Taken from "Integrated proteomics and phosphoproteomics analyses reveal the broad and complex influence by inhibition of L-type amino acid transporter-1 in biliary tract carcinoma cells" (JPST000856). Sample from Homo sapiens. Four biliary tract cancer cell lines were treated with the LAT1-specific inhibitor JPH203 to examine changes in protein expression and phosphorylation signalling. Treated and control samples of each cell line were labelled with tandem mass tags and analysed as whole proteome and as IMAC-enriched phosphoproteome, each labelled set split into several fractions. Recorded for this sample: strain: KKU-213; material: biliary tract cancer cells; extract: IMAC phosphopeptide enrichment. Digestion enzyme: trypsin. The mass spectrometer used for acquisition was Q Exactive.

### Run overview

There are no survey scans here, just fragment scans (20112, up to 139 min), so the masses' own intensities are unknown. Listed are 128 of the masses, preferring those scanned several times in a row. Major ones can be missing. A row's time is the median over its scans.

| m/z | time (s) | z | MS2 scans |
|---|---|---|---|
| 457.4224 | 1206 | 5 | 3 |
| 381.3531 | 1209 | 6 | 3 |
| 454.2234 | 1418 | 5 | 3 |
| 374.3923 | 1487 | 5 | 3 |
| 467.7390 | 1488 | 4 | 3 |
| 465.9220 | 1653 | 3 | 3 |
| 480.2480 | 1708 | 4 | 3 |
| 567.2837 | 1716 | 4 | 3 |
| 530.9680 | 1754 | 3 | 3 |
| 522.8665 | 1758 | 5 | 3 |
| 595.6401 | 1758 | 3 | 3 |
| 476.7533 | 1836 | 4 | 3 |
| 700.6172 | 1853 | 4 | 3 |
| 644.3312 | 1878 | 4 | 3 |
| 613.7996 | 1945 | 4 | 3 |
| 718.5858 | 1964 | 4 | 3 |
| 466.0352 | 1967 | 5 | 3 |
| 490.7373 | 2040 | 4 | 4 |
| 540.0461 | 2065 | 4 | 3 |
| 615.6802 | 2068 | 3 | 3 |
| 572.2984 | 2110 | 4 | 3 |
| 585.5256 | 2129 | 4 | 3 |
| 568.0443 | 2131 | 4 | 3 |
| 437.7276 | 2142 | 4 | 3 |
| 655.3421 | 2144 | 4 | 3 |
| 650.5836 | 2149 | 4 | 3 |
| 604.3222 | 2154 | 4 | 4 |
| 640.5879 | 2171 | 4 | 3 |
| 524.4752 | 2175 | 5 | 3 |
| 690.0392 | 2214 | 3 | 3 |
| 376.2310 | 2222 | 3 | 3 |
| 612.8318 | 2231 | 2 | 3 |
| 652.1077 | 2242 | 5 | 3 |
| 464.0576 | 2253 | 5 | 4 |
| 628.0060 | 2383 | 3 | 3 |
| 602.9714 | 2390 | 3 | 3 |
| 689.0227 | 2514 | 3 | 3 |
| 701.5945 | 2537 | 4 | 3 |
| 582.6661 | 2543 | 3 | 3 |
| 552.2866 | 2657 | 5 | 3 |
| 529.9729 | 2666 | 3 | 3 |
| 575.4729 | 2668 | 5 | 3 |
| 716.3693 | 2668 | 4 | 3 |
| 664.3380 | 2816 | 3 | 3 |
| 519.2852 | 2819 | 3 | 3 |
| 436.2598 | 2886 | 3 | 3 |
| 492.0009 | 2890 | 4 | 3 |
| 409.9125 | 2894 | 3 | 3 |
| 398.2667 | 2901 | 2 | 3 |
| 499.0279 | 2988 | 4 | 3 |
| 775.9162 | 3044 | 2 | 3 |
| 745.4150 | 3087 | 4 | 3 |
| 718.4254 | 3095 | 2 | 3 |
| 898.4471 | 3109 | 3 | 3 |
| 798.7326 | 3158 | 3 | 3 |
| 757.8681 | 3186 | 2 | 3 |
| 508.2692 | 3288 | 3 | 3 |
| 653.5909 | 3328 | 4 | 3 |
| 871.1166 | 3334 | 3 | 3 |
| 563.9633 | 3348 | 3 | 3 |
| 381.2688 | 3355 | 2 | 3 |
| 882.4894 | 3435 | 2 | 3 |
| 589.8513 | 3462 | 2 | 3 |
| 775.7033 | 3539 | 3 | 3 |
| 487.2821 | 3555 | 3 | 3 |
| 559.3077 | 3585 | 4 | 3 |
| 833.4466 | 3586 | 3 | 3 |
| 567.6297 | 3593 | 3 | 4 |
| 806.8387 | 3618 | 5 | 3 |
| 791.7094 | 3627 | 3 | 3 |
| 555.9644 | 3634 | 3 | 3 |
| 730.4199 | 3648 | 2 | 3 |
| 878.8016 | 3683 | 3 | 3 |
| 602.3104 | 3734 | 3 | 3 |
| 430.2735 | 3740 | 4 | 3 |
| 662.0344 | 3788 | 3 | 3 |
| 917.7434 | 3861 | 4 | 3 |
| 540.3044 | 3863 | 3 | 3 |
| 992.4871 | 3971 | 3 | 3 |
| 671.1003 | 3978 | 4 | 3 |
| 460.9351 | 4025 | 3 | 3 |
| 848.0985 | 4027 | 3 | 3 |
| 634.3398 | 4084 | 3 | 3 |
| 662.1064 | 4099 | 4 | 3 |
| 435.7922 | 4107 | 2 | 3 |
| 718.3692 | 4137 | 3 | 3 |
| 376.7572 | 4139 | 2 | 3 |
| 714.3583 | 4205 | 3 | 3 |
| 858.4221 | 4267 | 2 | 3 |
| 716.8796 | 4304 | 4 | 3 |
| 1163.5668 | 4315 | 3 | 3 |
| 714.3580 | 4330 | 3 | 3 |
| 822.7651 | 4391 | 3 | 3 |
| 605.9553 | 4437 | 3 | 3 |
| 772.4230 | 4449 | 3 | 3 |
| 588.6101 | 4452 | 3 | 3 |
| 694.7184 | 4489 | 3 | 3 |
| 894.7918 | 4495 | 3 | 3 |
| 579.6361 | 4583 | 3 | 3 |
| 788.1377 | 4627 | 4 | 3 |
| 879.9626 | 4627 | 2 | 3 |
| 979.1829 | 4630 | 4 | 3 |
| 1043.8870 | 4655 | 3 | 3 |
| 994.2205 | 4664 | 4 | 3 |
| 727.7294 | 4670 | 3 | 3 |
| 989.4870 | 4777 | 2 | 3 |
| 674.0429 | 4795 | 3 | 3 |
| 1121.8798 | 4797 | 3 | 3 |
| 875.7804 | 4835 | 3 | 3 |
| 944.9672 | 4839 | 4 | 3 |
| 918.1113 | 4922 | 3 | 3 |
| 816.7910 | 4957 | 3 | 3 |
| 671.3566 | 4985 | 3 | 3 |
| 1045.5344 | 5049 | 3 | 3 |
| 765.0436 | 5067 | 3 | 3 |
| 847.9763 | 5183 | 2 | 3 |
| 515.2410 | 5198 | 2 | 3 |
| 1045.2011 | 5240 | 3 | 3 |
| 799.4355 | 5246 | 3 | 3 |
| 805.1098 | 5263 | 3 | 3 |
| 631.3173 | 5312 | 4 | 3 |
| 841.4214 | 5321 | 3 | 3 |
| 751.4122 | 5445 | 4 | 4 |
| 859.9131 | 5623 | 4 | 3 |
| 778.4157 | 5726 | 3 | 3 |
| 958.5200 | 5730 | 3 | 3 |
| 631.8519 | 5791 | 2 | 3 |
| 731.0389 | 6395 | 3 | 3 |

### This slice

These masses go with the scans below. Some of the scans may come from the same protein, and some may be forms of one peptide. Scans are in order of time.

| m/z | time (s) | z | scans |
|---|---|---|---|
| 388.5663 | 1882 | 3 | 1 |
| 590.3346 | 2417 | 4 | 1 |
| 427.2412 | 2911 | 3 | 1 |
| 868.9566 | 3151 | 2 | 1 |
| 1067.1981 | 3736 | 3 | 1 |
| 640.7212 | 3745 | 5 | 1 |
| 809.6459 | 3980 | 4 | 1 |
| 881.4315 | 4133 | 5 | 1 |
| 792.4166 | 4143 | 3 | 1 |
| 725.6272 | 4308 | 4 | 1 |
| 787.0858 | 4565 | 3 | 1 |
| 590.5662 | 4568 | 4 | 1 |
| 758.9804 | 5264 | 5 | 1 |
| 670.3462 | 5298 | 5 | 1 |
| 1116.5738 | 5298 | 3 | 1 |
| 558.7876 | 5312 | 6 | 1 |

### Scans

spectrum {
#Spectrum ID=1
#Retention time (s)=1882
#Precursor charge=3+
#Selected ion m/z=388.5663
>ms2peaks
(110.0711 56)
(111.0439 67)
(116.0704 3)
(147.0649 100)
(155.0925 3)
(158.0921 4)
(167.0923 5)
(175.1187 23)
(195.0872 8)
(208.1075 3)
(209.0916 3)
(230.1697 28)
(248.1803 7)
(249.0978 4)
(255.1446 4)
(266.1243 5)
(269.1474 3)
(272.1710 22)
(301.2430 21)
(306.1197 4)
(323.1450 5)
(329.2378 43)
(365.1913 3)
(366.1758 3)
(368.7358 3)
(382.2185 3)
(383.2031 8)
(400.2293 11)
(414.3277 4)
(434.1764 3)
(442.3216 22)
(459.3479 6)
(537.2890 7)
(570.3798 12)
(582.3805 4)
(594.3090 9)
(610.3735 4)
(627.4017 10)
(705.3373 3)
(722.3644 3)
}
Candidates, best first:
#1 [TMT6plex]-VIQGHQPR, 99%
Fragment annotation:
Imm-H 110.07
b1 329.24
whole tag 230.17
y1 175.12
y2 272.17
b2 442.32
a1 301.24
b3 570.38
y3 400.23
b4 627.40
y5 594.31
internal GH 195.09
y3-NH3 383.20
y4 537.29
internal GH-CO 167.09
internal QGH 323.15
internal HQ 266.12
y2-NH3 255.14
a2 414.33
b4-NH3 610.37
y1-NH3 158.09
y3-H2O 382.22
y4 2+ 269.15
y6-NH3 705.34
y6 722.36

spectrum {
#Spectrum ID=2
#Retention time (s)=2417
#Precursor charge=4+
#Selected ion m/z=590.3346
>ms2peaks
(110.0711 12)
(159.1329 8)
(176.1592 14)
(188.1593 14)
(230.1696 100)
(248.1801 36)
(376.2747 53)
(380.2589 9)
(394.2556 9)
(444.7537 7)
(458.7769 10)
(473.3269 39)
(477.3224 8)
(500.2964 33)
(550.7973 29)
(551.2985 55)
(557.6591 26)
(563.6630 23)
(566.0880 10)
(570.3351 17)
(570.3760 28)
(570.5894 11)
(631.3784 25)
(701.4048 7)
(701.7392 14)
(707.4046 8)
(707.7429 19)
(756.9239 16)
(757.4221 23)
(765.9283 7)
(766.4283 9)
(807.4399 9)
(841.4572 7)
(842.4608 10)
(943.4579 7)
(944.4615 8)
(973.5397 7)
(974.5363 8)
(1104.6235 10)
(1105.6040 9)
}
Candidates, best first:
#1 [TMT6plex]-AK[TMT6plex]EET[Phospho]PK[TMT6plex]TDNTK[TMT6plex], 99%
Fragment annotation:
whole tag 230.17
y1 376.27
b5-H3PO4 2+ 500.30
y7 2+ 631.38
b4 2+ 458.78
y5 807.44
b3 2+ 394.26
y2 477.32

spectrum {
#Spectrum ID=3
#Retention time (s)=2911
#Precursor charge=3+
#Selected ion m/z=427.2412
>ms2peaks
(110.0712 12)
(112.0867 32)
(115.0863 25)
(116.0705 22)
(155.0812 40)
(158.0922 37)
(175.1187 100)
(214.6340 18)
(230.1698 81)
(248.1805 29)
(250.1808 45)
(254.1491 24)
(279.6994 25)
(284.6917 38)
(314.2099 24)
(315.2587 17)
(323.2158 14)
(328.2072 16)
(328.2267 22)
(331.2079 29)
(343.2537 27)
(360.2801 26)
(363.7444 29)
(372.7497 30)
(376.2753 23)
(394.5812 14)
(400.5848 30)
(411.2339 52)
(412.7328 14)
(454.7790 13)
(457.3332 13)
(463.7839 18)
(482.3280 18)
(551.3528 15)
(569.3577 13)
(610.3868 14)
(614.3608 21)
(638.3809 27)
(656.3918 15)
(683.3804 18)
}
Candidates, best first:
#1 [TMT6plex]-LRS[Phospho]SVPGVR, 98%
Fragment annotation:
y1 175.12
whole tag 230.17
y4-NH3 411.23
b2 2+ 250.18
internal PG 155.08
b3-H3PO4 2+ 284.69
y1-NH3 158.09
Imm-R-NH3 112.09
y3 331.21
b1 343.25
internal VPG 254.15
y6 614.36
b2-NH3 482.33
y7-H3PO4 683.38
y4 2+ 214.63
a1 315.26
b4-H3PO4 2+ 328.21
precursor-H3PO4 3+ 394.58
b7-H3PO4 2+ 454.78

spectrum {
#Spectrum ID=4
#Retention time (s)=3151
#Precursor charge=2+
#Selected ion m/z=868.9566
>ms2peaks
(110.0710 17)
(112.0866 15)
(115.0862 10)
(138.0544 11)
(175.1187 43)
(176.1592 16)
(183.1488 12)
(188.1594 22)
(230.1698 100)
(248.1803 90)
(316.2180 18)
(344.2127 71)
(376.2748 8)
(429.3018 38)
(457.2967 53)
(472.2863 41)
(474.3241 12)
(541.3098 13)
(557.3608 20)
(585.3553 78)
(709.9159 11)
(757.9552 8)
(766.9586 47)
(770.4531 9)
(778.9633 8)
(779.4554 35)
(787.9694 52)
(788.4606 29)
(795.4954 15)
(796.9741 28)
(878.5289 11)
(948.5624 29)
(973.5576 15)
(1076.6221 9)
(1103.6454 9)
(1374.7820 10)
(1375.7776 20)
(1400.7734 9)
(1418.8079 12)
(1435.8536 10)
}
Candidates, best first:
#1 [TMT6plex]-NLQPLM[Oxidation]RS[Phospho]PISR, 98%
Fragment annotation:
whole tag 230.17
b3 585.36
b1 344.21
b2 457.30
y1 175.12
y4 472.29
a2 429.30
a3 557.36
a1 316.22
Imm-R-NH3 112.09
b5 795.50
y5-H3PO4 541.31
b6-CH4SO 878.53

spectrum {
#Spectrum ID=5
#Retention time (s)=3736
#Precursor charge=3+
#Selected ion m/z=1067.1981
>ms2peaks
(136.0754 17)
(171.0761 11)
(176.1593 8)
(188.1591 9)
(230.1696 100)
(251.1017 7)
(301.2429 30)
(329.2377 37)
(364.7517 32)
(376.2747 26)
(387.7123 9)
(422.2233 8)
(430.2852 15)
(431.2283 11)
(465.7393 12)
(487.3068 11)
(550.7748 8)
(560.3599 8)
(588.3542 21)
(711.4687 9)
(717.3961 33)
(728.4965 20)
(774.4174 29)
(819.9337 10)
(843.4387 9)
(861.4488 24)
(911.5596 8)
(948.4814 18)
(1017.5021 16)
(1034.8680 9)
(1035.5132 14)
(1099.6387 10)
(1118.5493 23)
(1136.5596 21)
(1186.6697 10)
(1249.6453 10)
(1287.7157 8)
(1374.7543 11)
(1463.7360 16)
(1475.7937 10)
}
Candidates, best first:
#1 [TMT6plex]-VTGTEGSSSTLVDYTSTSSTGGS[Phospho]PVRK[TMT6plex], 98%
Fragment annotation:
whole tag 230.17
b1 329.24
b5 717.40
y4 2+ 364.75
a1 301.24
b6 774.42
y1 376.27
b7 861.45
b10-H2O 1118.55
b4 588.35
b10 1136.56
y4 728.50
b8 948.48
Imm-Y 136.08
b9-H2O 1017.50
b13 1463.74
b2 430.29
b9 1035.51
y12-H3PO4 1374.75
b3 487.31
y9-H3PO4 1099.64
y13-H3PO4 1475.79
y10-H3PO4 1186.67
b11 1249.65
y14-H3PO4 2+ 819.93
y4-NH3 711.47
b7-H2O 843.44
y7-H3PO4 911.56
a4 560.36
y11-H3PO4 1287.72

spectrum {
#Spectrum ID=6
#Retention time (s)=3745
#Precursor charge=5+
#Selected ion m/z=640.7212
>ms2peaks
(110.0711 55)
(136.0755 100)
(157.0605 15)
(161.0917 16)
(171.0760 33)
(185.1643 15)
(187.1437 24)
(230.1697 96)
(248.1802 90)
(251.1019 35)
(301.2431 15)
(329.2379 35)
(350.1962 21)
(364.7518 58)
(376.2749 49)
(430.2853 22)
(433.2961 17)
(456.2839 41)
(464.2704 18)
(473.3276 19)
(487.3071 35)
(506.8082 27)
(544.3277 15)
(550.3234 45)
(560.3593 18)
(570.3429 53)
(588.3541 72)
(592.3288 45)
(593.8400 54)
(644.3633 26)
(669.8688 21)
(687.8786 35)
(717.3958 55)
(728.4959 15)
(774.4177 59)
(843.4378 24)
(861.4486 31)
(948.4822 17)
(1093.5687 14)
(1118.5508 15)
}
Same neutral mass as scan 5, at another charge and at about the same time. The peaks in common include scan 5's b4, b5, b6, b7, b8, y1, y4 and y4 2+.
Candidates, best first:
#1 [TMT6plex]-VTGTEGSSSTLVDYTSTSSTGGS[Phospho]PVRK[TMT6plex], 90%
#2 [TMT6plex]-VTGTEGSSSTLVDYTSTSST[Phospho]GGSPVRK[TMT6plex], 5%
The fragments leave the site open.
Fragment annotation under the best match:
Imm-Y 136.08
whole tag 230.17
b4 588.35
b6 774.42
y4 2+ 364.75
b5 717.40
y10-H3PO4 2+ 593.84
b4-H2O 570.34
y1 376.27
y9-H3PO4 2+ 550.32
y7-H3PO4 2+ 456.28
b3 487.31
b1 329.24
y12-H3PO4 2+ 687.88
b7 861.45
y8-H3PO4 2+ 506.81
y11-H3PO4 2+ 644.36
b7-H2O 843.44
b2 430.29
a4 560.36
b8 948.48
a1 301.24
b10-H2O 1118.55
y4 728.50

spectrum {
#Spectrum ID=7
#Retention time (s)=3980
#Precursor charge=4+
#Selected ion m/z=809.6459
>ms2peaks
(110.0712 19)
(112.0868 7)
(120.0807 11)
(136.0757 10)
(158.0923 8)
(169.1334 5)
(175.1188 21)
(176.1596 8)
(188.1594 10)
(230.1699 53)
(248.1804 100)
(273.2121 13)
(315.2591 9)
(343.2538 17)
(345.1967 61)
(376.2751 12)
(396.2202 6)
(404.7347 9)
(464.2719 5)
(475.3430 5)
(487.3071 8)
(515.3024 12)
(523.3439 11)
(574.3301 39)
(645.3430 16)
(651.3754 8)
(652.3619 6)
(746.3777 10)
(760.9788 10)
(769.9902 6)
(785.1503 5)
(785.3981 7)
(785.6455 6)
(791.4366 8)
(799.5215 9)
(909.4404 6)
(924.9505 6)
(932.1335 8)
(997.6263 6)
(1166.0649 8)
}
Candidates, best first: no reliable match

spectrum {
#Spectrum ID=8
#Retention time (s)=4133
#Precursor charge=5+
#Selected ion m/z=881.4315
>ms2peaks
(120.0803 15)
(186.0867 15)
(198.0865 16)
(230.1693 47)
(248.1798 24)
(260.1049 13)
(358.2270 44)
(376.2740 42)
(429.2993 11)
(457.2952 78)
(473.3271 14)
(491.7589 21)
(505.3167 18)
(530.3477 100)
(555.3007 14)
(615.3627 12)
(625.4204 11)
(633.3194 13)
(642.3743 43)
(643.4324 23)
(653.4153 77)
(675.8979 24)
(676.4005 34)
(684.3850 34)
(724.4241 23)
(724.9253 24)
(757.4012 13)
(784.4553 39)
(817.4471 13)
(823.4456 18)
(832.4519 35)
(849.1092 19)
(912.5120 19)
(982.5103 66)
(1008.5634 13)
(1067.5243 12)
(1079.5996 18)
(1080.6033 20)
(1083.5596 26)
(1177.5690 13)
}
Candidates, best first:
#1 [TMT6plex]-QVPVMQGTGMQGASIQGGSQPGGFS[Phospho]PGQNQVTPQDHEK[TMT6plex], 60%
#2 [TMT6plex]-QVPVMQGT[Phospho]GMQGASIQGGSQPGGFSPGQNQVTPQDHEK[TMT6plex], 20%
The fragments leave the site open.
Fragment annotation under the best match:
b2 457.30
b4 653.42
y6 982.51
whole tag 230.17
b1 358.23
y3 642.37
y1 376.27
b5 784.46
y7 1083.56
y6 2+ 491.76
b6 912.51
y2 505.32
internal QG 186.09
Imm-F 120.08
y4 757.40
internal MQ 260.10
y18-H3PO4 2+ 1067.52
a4 625.42
a2 429.30

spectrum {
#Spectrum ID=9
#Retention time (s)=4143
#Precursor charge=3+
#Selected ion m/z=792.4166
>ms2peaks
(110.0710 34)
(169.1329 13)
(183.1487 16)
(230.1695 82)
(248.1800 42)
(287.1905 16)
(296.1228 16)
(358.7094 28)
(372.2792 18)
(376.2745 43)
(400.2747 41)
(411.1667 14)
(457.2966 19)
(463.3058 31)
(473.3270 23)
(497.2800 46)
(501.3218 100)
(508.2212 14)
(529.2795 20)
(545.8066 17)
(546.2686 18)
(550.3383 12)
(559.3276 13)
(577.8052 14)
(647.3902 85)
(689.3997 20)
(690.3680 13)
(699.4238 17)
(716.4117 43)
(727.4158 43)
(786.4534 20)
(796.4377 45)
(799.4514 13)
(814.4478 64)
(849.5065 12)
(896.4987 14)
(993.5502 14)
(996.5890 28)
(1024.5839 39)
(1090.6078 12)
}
Candidates, best first:
#1 [TMT6plex]-GLTPESPIVPPPM[Oxidation]S[Phospho]PSSK[TMT6plex], 99%
Fragment annotation:
b3 501.32
y4 647.39
whole tag 230.17
b6 814.45
b6-H2O 796.44
y5-H3PO4 716.41
y1 376.27
b5 727.42
b2 400.27
b8 1024.58
y2 463.31
y5-H3PO4 2+ 358.71
a8 996.59
a3 473.33
y8-H3PO4 2+ 529.28
a6 786.45
a2 372.28
a5 699.42
b1 287.19
y9-H3PO4 2+ 577.81
y3 550.34

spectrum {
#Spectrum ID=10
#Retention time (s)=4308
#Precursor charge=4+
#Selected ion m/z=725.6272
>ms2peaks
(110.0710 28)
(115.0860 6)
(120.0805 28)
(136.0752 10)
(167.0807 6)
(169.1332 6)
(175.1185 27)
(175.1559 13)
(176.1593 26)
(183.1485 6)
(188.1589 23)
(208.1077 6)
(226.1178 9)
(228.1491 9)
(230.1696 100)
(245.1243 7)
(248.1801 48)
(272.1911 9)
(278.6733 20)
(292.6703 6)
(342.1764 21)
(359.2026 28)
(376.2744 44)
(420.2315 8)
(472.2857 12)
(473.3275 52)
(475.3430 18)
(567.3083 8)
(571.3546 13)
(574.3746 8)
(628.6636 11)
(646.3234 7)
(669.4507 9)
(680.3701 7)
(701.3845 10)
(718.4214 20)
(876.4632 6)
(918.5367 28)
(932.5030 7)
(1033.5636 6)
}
Candidates, best first:
#1 [TMT6plex]-S[Phospho]REPTGVEENK[TMT6plex]TDSLFVLPSR, 98%
Fragment annotation:
whole tag 230.17
y3 359.20
Imm-F 120.08
y8 918.54
y1 175.12
y3-NH3 342.18
y6 718.42
y5 571.35
y4 472.29
b2-H3PO4 2+ 228.15
b6-H3PO4 2+ 420.23
y14 2+ 932.50
y2-NH3 245.12
b3-H3PO4 2+ 292.67
y9 1033.56

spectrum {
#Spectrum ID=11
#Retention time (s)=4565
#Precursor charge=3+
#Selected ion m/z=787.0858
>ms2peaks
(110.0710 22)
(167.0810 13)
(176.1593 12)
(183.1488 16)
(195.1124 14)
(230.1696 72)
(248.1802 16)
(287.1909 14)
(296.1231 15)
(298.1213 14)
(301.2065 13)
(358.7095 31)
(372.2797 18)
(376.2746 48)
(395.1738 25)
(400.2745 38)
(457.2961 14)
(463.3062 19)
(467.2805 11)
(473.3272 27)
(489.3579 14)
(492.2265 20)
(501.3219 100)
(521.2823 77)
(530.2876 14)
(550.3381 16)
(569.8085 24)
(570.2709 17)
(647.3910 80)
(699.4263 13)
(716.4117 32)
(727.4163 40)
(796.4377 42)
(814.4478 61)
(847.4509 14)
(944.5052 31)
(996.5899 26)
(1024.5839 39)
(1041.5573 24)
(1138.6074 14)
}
Compared with scan 9, the neutral mass is about 15.99 Da lighter. The peaks in common include that scan's b3, b5, b6, b8, y1, y2, y3 and y4.
Candidates, best first:
#1 [TMT6plex]-GLTPESPIVPPPMS[Phospho]PSSK[TMT6plex], 99%
Fragment annotation:
b3 501.32
y4 647.39
y8-H3PO4 2+ 521.28
whole tag 230.17
b6 814.45
y1 376.27
b6-H2O 796.44
b5 727.42
b8 1024.58
b2 400.27
y5-H3PO4 716.41
y7-H3PO4 944.51
y5-H3PO4 2+ 358.71
a3 473.33
a8 996.59
y8-H3PO4 1041.56
y9-H3PO4 2+ 569.81
y2 463.31
a2 372.28
y8 2+ 570.27
y3 550.34
internal PP 195.11
y6-H3PO4 847.45
y9-H3PO4 1138.61
b1 287.19
a5 699.43

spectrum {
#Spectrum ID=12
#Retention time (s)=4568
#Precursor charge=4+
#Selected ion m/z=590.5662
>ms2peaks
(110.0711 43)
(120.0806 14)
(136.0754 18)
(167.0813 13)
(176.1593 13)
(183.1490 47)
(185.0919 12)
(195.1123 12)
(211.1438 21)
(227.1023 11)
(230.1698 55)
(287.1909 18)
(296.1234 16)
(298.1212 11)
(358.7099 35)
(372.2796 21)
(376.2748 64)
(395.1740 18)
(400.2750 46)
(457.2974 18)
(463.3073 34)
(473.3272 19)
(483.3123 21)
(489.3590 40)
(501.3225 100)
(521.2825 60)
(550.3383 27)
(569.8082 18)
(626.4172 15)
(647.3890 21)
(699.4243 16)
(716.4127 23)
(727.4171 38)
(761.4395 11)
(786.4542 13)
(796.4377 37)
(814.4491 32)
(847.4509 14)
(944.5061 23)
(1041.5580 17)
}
Same neutral mass as scan 11, in a different charge state and at about the same time. The peaks in common include scan 11's b2, b3, b5, b6, y1, y2, y3 and y4.
Candidates, best first:
#1 [TMT6plex]-GLTPESPIVPPPMS[Phospho]PSSK[TMT6plex], 99%
Fragment annotation:
b3 501.32
y1 376.27
y8-H3PO4 2+ 521.28
whole tag 230.17
internal PI-CO 183.15
b2 400.28
b5 727.42
b6-H2O 796.44
y5-H3PO4 2+ 358.71
y2 463.31
b6 814.45
y3 550.34
y7-H3PO4 944.51
y5-H3PO4 716.41
y4 647.39
internal PI 211.14
a2 372.28
b3-H2O 483.31
a3 473.33
b1 287.19
y9-H3PO4 2+ 569.81
y8-H3PO4 1041.56
a5 699.42
y6-H3PO4 847.45
internal SP-H2O 167.08
a6 786.45
internal PP 195.11
internal SP 185.09
internal PE 227.10

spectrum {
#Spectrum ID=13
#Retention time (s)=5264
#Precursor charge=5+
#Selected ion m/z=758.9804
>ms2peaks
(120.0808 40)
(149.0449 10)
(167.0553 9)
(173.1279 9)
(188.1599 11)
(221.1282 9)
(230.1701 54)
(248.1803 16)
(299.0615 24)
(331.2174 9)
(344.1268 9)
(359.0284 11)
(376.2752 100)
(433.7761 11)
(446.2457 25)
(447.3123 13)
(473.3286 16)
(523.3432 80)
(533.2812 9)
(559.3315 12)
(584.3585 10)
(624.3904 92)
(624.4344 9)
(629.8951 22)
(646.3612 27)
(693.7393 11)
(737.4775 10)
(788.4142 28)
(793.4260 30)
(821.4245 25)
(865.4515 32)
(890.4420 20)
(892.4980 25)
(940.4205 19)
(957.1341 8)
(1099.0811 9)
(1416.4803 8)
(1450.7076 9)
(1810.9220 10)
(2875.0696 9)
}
Candidates, best first:
#1 [TMT6plex]-TDSLFVLPSRDDAT[Phospho]PVRDEPMDAESITFK[TMT6plex], 90%
Fragment annotation:
y1 376.28
y3 624.39
y2 523.34
whole tag 230.17
Imm-F 120.08
b14-H3PO4 2+ 865.45
b5 793.43
b12 2+ 788.41
b4 646.36
b2 446.25
b6 892.50
y4 737.48
b3 533.28
b1 331.22
b18-H3PO4 2+ 1099.08
internal PMD 344.13

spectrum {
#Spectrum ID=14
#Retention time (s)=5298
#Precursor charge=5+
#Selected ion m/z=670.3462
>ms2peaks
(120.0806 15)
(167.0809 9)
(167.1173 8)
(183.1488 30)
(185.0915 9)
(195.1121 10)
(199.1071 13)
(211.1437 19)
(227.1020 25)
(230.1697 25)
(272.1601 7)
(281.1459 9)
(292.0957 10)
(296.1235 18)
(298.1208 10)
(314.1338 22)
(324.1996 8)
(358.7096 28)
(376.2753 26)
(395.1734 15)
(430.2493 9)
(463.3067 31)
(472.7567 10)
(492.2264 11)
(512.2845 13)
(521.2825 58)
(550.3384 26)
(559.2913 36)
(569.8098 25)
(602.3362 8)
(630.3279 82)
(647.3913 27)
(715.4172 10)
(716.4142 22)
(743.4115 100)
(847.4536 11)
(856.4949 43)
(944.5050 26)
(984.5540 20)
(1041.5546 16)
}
Relative to scan 9, the neutral mass is about 972.47 Da heavier. Shared peaks include that scan's y1, y2, y3 and y4.
Candidates, best first:
#1 [TMT6plex]-EAEALLQSM[Oxidation]GLTPESPIVPPPMS[Phospho]PSSK[TMT6plex], 99%
Fragment annotation:
b5 743.41
b4 630.33
y8-H3PO4 2+ 521.28
b6 856.49
b3 559.29
y2 463.31
internal PI-CO 183.15
y5-H3PO4 2+ 358.71
y4 647.39
y7-H3PO4 944.51
y1 376.28
y3 550.34
whole tag 230.17
y9-H3PO4 2+ 569.81
internal PE 227.10
y5-H3PO4 716.41
internal PES 314.13
b7 984.55
internal PI 211.14
internal PES-H2O 296.12
y8-H3PO4 1041.55
internal TP 199.11
y6-H3PO4 847.45
internal SM[Oxidation]G 292.10
y7-H3PO4 2+ 472.76
internal PP 195.11
a5 715.42
internal SP 185.09
internal SP-H2O 167.08
b2 430.25
a4 602.34
y4 2+ 324.20
internal PP-CO 167.12
internal GLT 272.16

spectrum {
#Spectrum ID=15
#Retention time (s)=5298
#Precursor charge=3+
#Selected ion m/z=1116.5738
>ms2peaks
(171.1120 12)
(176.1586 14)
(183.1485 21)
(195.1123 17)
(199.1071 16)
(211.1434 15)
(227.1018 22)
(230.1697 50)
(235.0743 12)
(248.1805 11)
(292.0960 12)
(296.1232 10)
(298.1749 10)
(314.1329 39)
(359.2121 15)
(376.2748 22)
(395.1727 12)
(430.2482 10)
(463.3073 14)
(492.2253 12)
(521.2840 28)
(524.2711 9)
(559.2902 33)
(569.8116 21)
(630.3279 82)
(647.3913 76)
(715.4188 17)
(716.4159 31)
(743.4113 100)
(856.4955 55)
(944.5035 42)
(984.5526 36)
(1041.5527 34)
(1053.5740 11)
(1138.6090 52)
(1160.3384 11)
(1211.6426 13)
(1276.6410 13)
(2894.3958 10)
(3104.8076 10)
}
The same neutral mass as scan 14, in a different charge state and at about the same time. A modification may sit on another residue here, which would move the fragments between the two sites. The peaks in common include that scan's b3, b4, b5, b6, b7, y1, y2 and y4.
Candidates, best first:
#1 [TMT6plex]-EAEALLQSMGLTPESPIVPPPM[Oxidation]S[Phospho]PSSK[TMT6plex], 65%
#2 [TMT6plex]-EAEALLQSM[Oxidation]GLT[Phospho]PESPIVPPPMSPSSK[TMT6plex], 15%
The fragments leave the site open.
Fragment annotation under the best match:
b5 743.41
b4 630.33
y4 647.39
b6 856.50
whole tag 230.17
internal PES 314.13
b7 984.55
b3 559.29
y5-H3PO4 716.42
internal PE 227.10
y1 376.27
internal PI-CO 183.15
a5 715.42
internal PP 195.11
internal TP 199.11
b1 359.21
internal PI 211.14
y2 463.31
internal GL 171.11
b8-H2O 1053.57
internal PES-H2O 296.12
b2 430.25
internal SPI 298.17
internal PESPI 524.27

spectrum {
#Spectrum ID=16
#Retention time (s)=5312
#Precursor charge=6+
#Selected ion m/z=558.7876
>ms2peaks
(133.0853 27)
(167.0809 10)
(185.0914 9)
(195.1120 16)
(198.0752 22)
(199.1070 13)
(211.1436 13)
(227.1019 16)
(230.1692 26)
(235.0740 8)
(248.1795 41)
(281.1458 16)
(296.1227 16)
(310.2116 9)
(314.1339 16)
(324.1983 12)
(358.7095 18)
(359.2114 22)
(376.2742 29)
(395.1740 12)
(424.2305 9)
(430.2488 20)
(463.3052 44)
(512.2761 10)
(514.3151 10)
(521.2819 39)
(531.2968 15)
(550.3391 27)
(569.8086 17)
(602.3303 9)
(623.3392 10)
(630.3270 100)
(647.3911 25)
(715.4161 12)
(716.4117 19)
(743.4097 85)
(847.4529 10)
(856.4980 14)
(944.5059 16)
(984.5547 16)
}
The same neutral mass as scan 14, at another charge and at about the same time. A modification may sit on another residue here, which would move the fragments between the two sites. Shared peaks include that scan's b5, b6, b7, y1, y2, y3, y4 and y4 2+.
Candidates, best first:
#1 [TMT6plex]-EAEALLQSMGLTPESPIVPPPM[Oxidation]S[Phospho]PSSK[TMT6plex], 80%
Fragment annotation:
b4 630.33
b5 743.41
y2 463.31
y1 376.27
y3 550.34
whole tag 230.17
y4 647.39
b1 359.21
b2 430.25
y5-H3PO4 716.41
y5-H3PO4 2+ 358.71
internal PES-H2O 296.12
b7 984.55
internal PP 195.11
internal PES 314.13
internal PE 227.10
a3 531.30
b6 856.50
internal TP 199.11
internal PI 211.14
y4 2+ 324.20
a5 715.42
internal SP-H2O 167.08
internal PESPIV 623.34
internal PIV 310.21
internal SP 185.09
a4 602.33

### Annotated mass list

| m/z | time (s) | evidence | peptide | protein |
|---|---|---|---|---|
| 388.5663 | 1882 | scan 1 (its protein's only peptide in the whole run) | [TMT6plex]-VIQGHQPR | UBE2J1 (rests on one peptide) |
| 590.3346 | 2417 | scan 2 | [TMT6plex]-AK[TMT6plex]EET[Phospho]PK[TMT6plex]TDNTK[TMT6plex] | RBBP6 |
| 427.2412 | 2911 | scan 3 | [TMT6plex]-LRS[Phospho]SVPGVR | VIM |
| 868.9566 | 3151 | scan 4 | [TMT6plex]-NLQPLM[Oxidation]RS[Phospho]PISR | RBBP6 |
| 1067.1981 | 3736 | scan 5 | [TMT6plex]-VTGTEGSSSTLVDYTSTSSTGGS[Phospho]PVRK[TMT6plex] | RBBP6 |
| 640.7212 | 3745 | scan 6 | [TMT6plex]-VTGTEGSSSTLVDYTSTSSTGGS[Phospho]PVRK[TMT6plex] (site uncertain) | RBBP6 |
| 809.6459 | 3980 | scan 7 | not assigned | - |
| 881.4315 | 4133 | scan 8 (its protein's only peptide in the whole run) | [TMT6plex]-QVPVMQGTGMQGASIQGGSQPGGFS[Phospho]PGQNQVTPQDHEK[TMT6plex] (uncertain) | CSTF2, if the peptide is right (rests on one peptide) |
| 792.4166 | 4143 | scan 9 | [TMT6plex]-GLTPESPIVPPPM[Oxidation]S[Phospho]PSSK[TMT6plex] | DYNC1I2 |
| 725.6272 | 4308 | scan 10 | [TMT6plex]-S[Phospho]REPTGVEENK[TMT6plex]TDSLFVLPSR | RBBP6 |
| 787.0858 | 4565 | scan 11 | [TMT6plex]-GLTPESPIVPPPMS[Phospho]PSSK[TMT6plex] | DYNC1I2 |
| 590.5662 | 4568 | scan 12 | [TMT6plex]-GLTPESPIVPPPMS[Phospho]PSSK[TMT6plex] | DYNC1I2 |
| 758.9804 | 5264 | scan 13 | [TMT6plex]-TDSLFVLPSRDDAT[Phospho]PVRDEPMDAESITFK[TMT6plex] | RBBP6 |
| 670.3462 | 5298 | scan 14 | [TMT6plex]-EAEALLQSM[Oxidation]GLTPESPIVPPPMS[Phospho]PSSK[TMT6plex] | DYNC1I2 |
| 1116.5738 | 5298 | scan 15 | [TMT6plex]-EAEALLQSMGLTPESPIVPPPM[Oxidation]S[Phospho]PSSK[TMT6plex] (uncertain) | DYNC1I2, if the peptide is right |
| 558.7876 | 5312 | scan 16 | [TMT6plex]-EAEALLQSMGLTPESPIVPPPM[Oxidation]S[Phospho]PSSK[TMT6plex] (uncertain) | DYNC1I2, if the peptide is right |

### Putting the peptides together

- Scans 2, 4, 5, 6, 10 and 13: 5 peptides of E3 ubiquitin-protein ligase RBBP6 (RBBP6, Q7Z6E9). These scans cover residues 353-364, 960-999, 1062-1073 and 1255-1281 of its 1792 residues.
- Scans 9, 11, 12 and 14: 2 peptides of Isoform 2B of Cytoplasmic dynein 1 intermediate chain 2 (DYNC1I2, Q13409-2). These scans cover residues 59-85 of its 632 residues. Scans 15 and 16 may belong here too.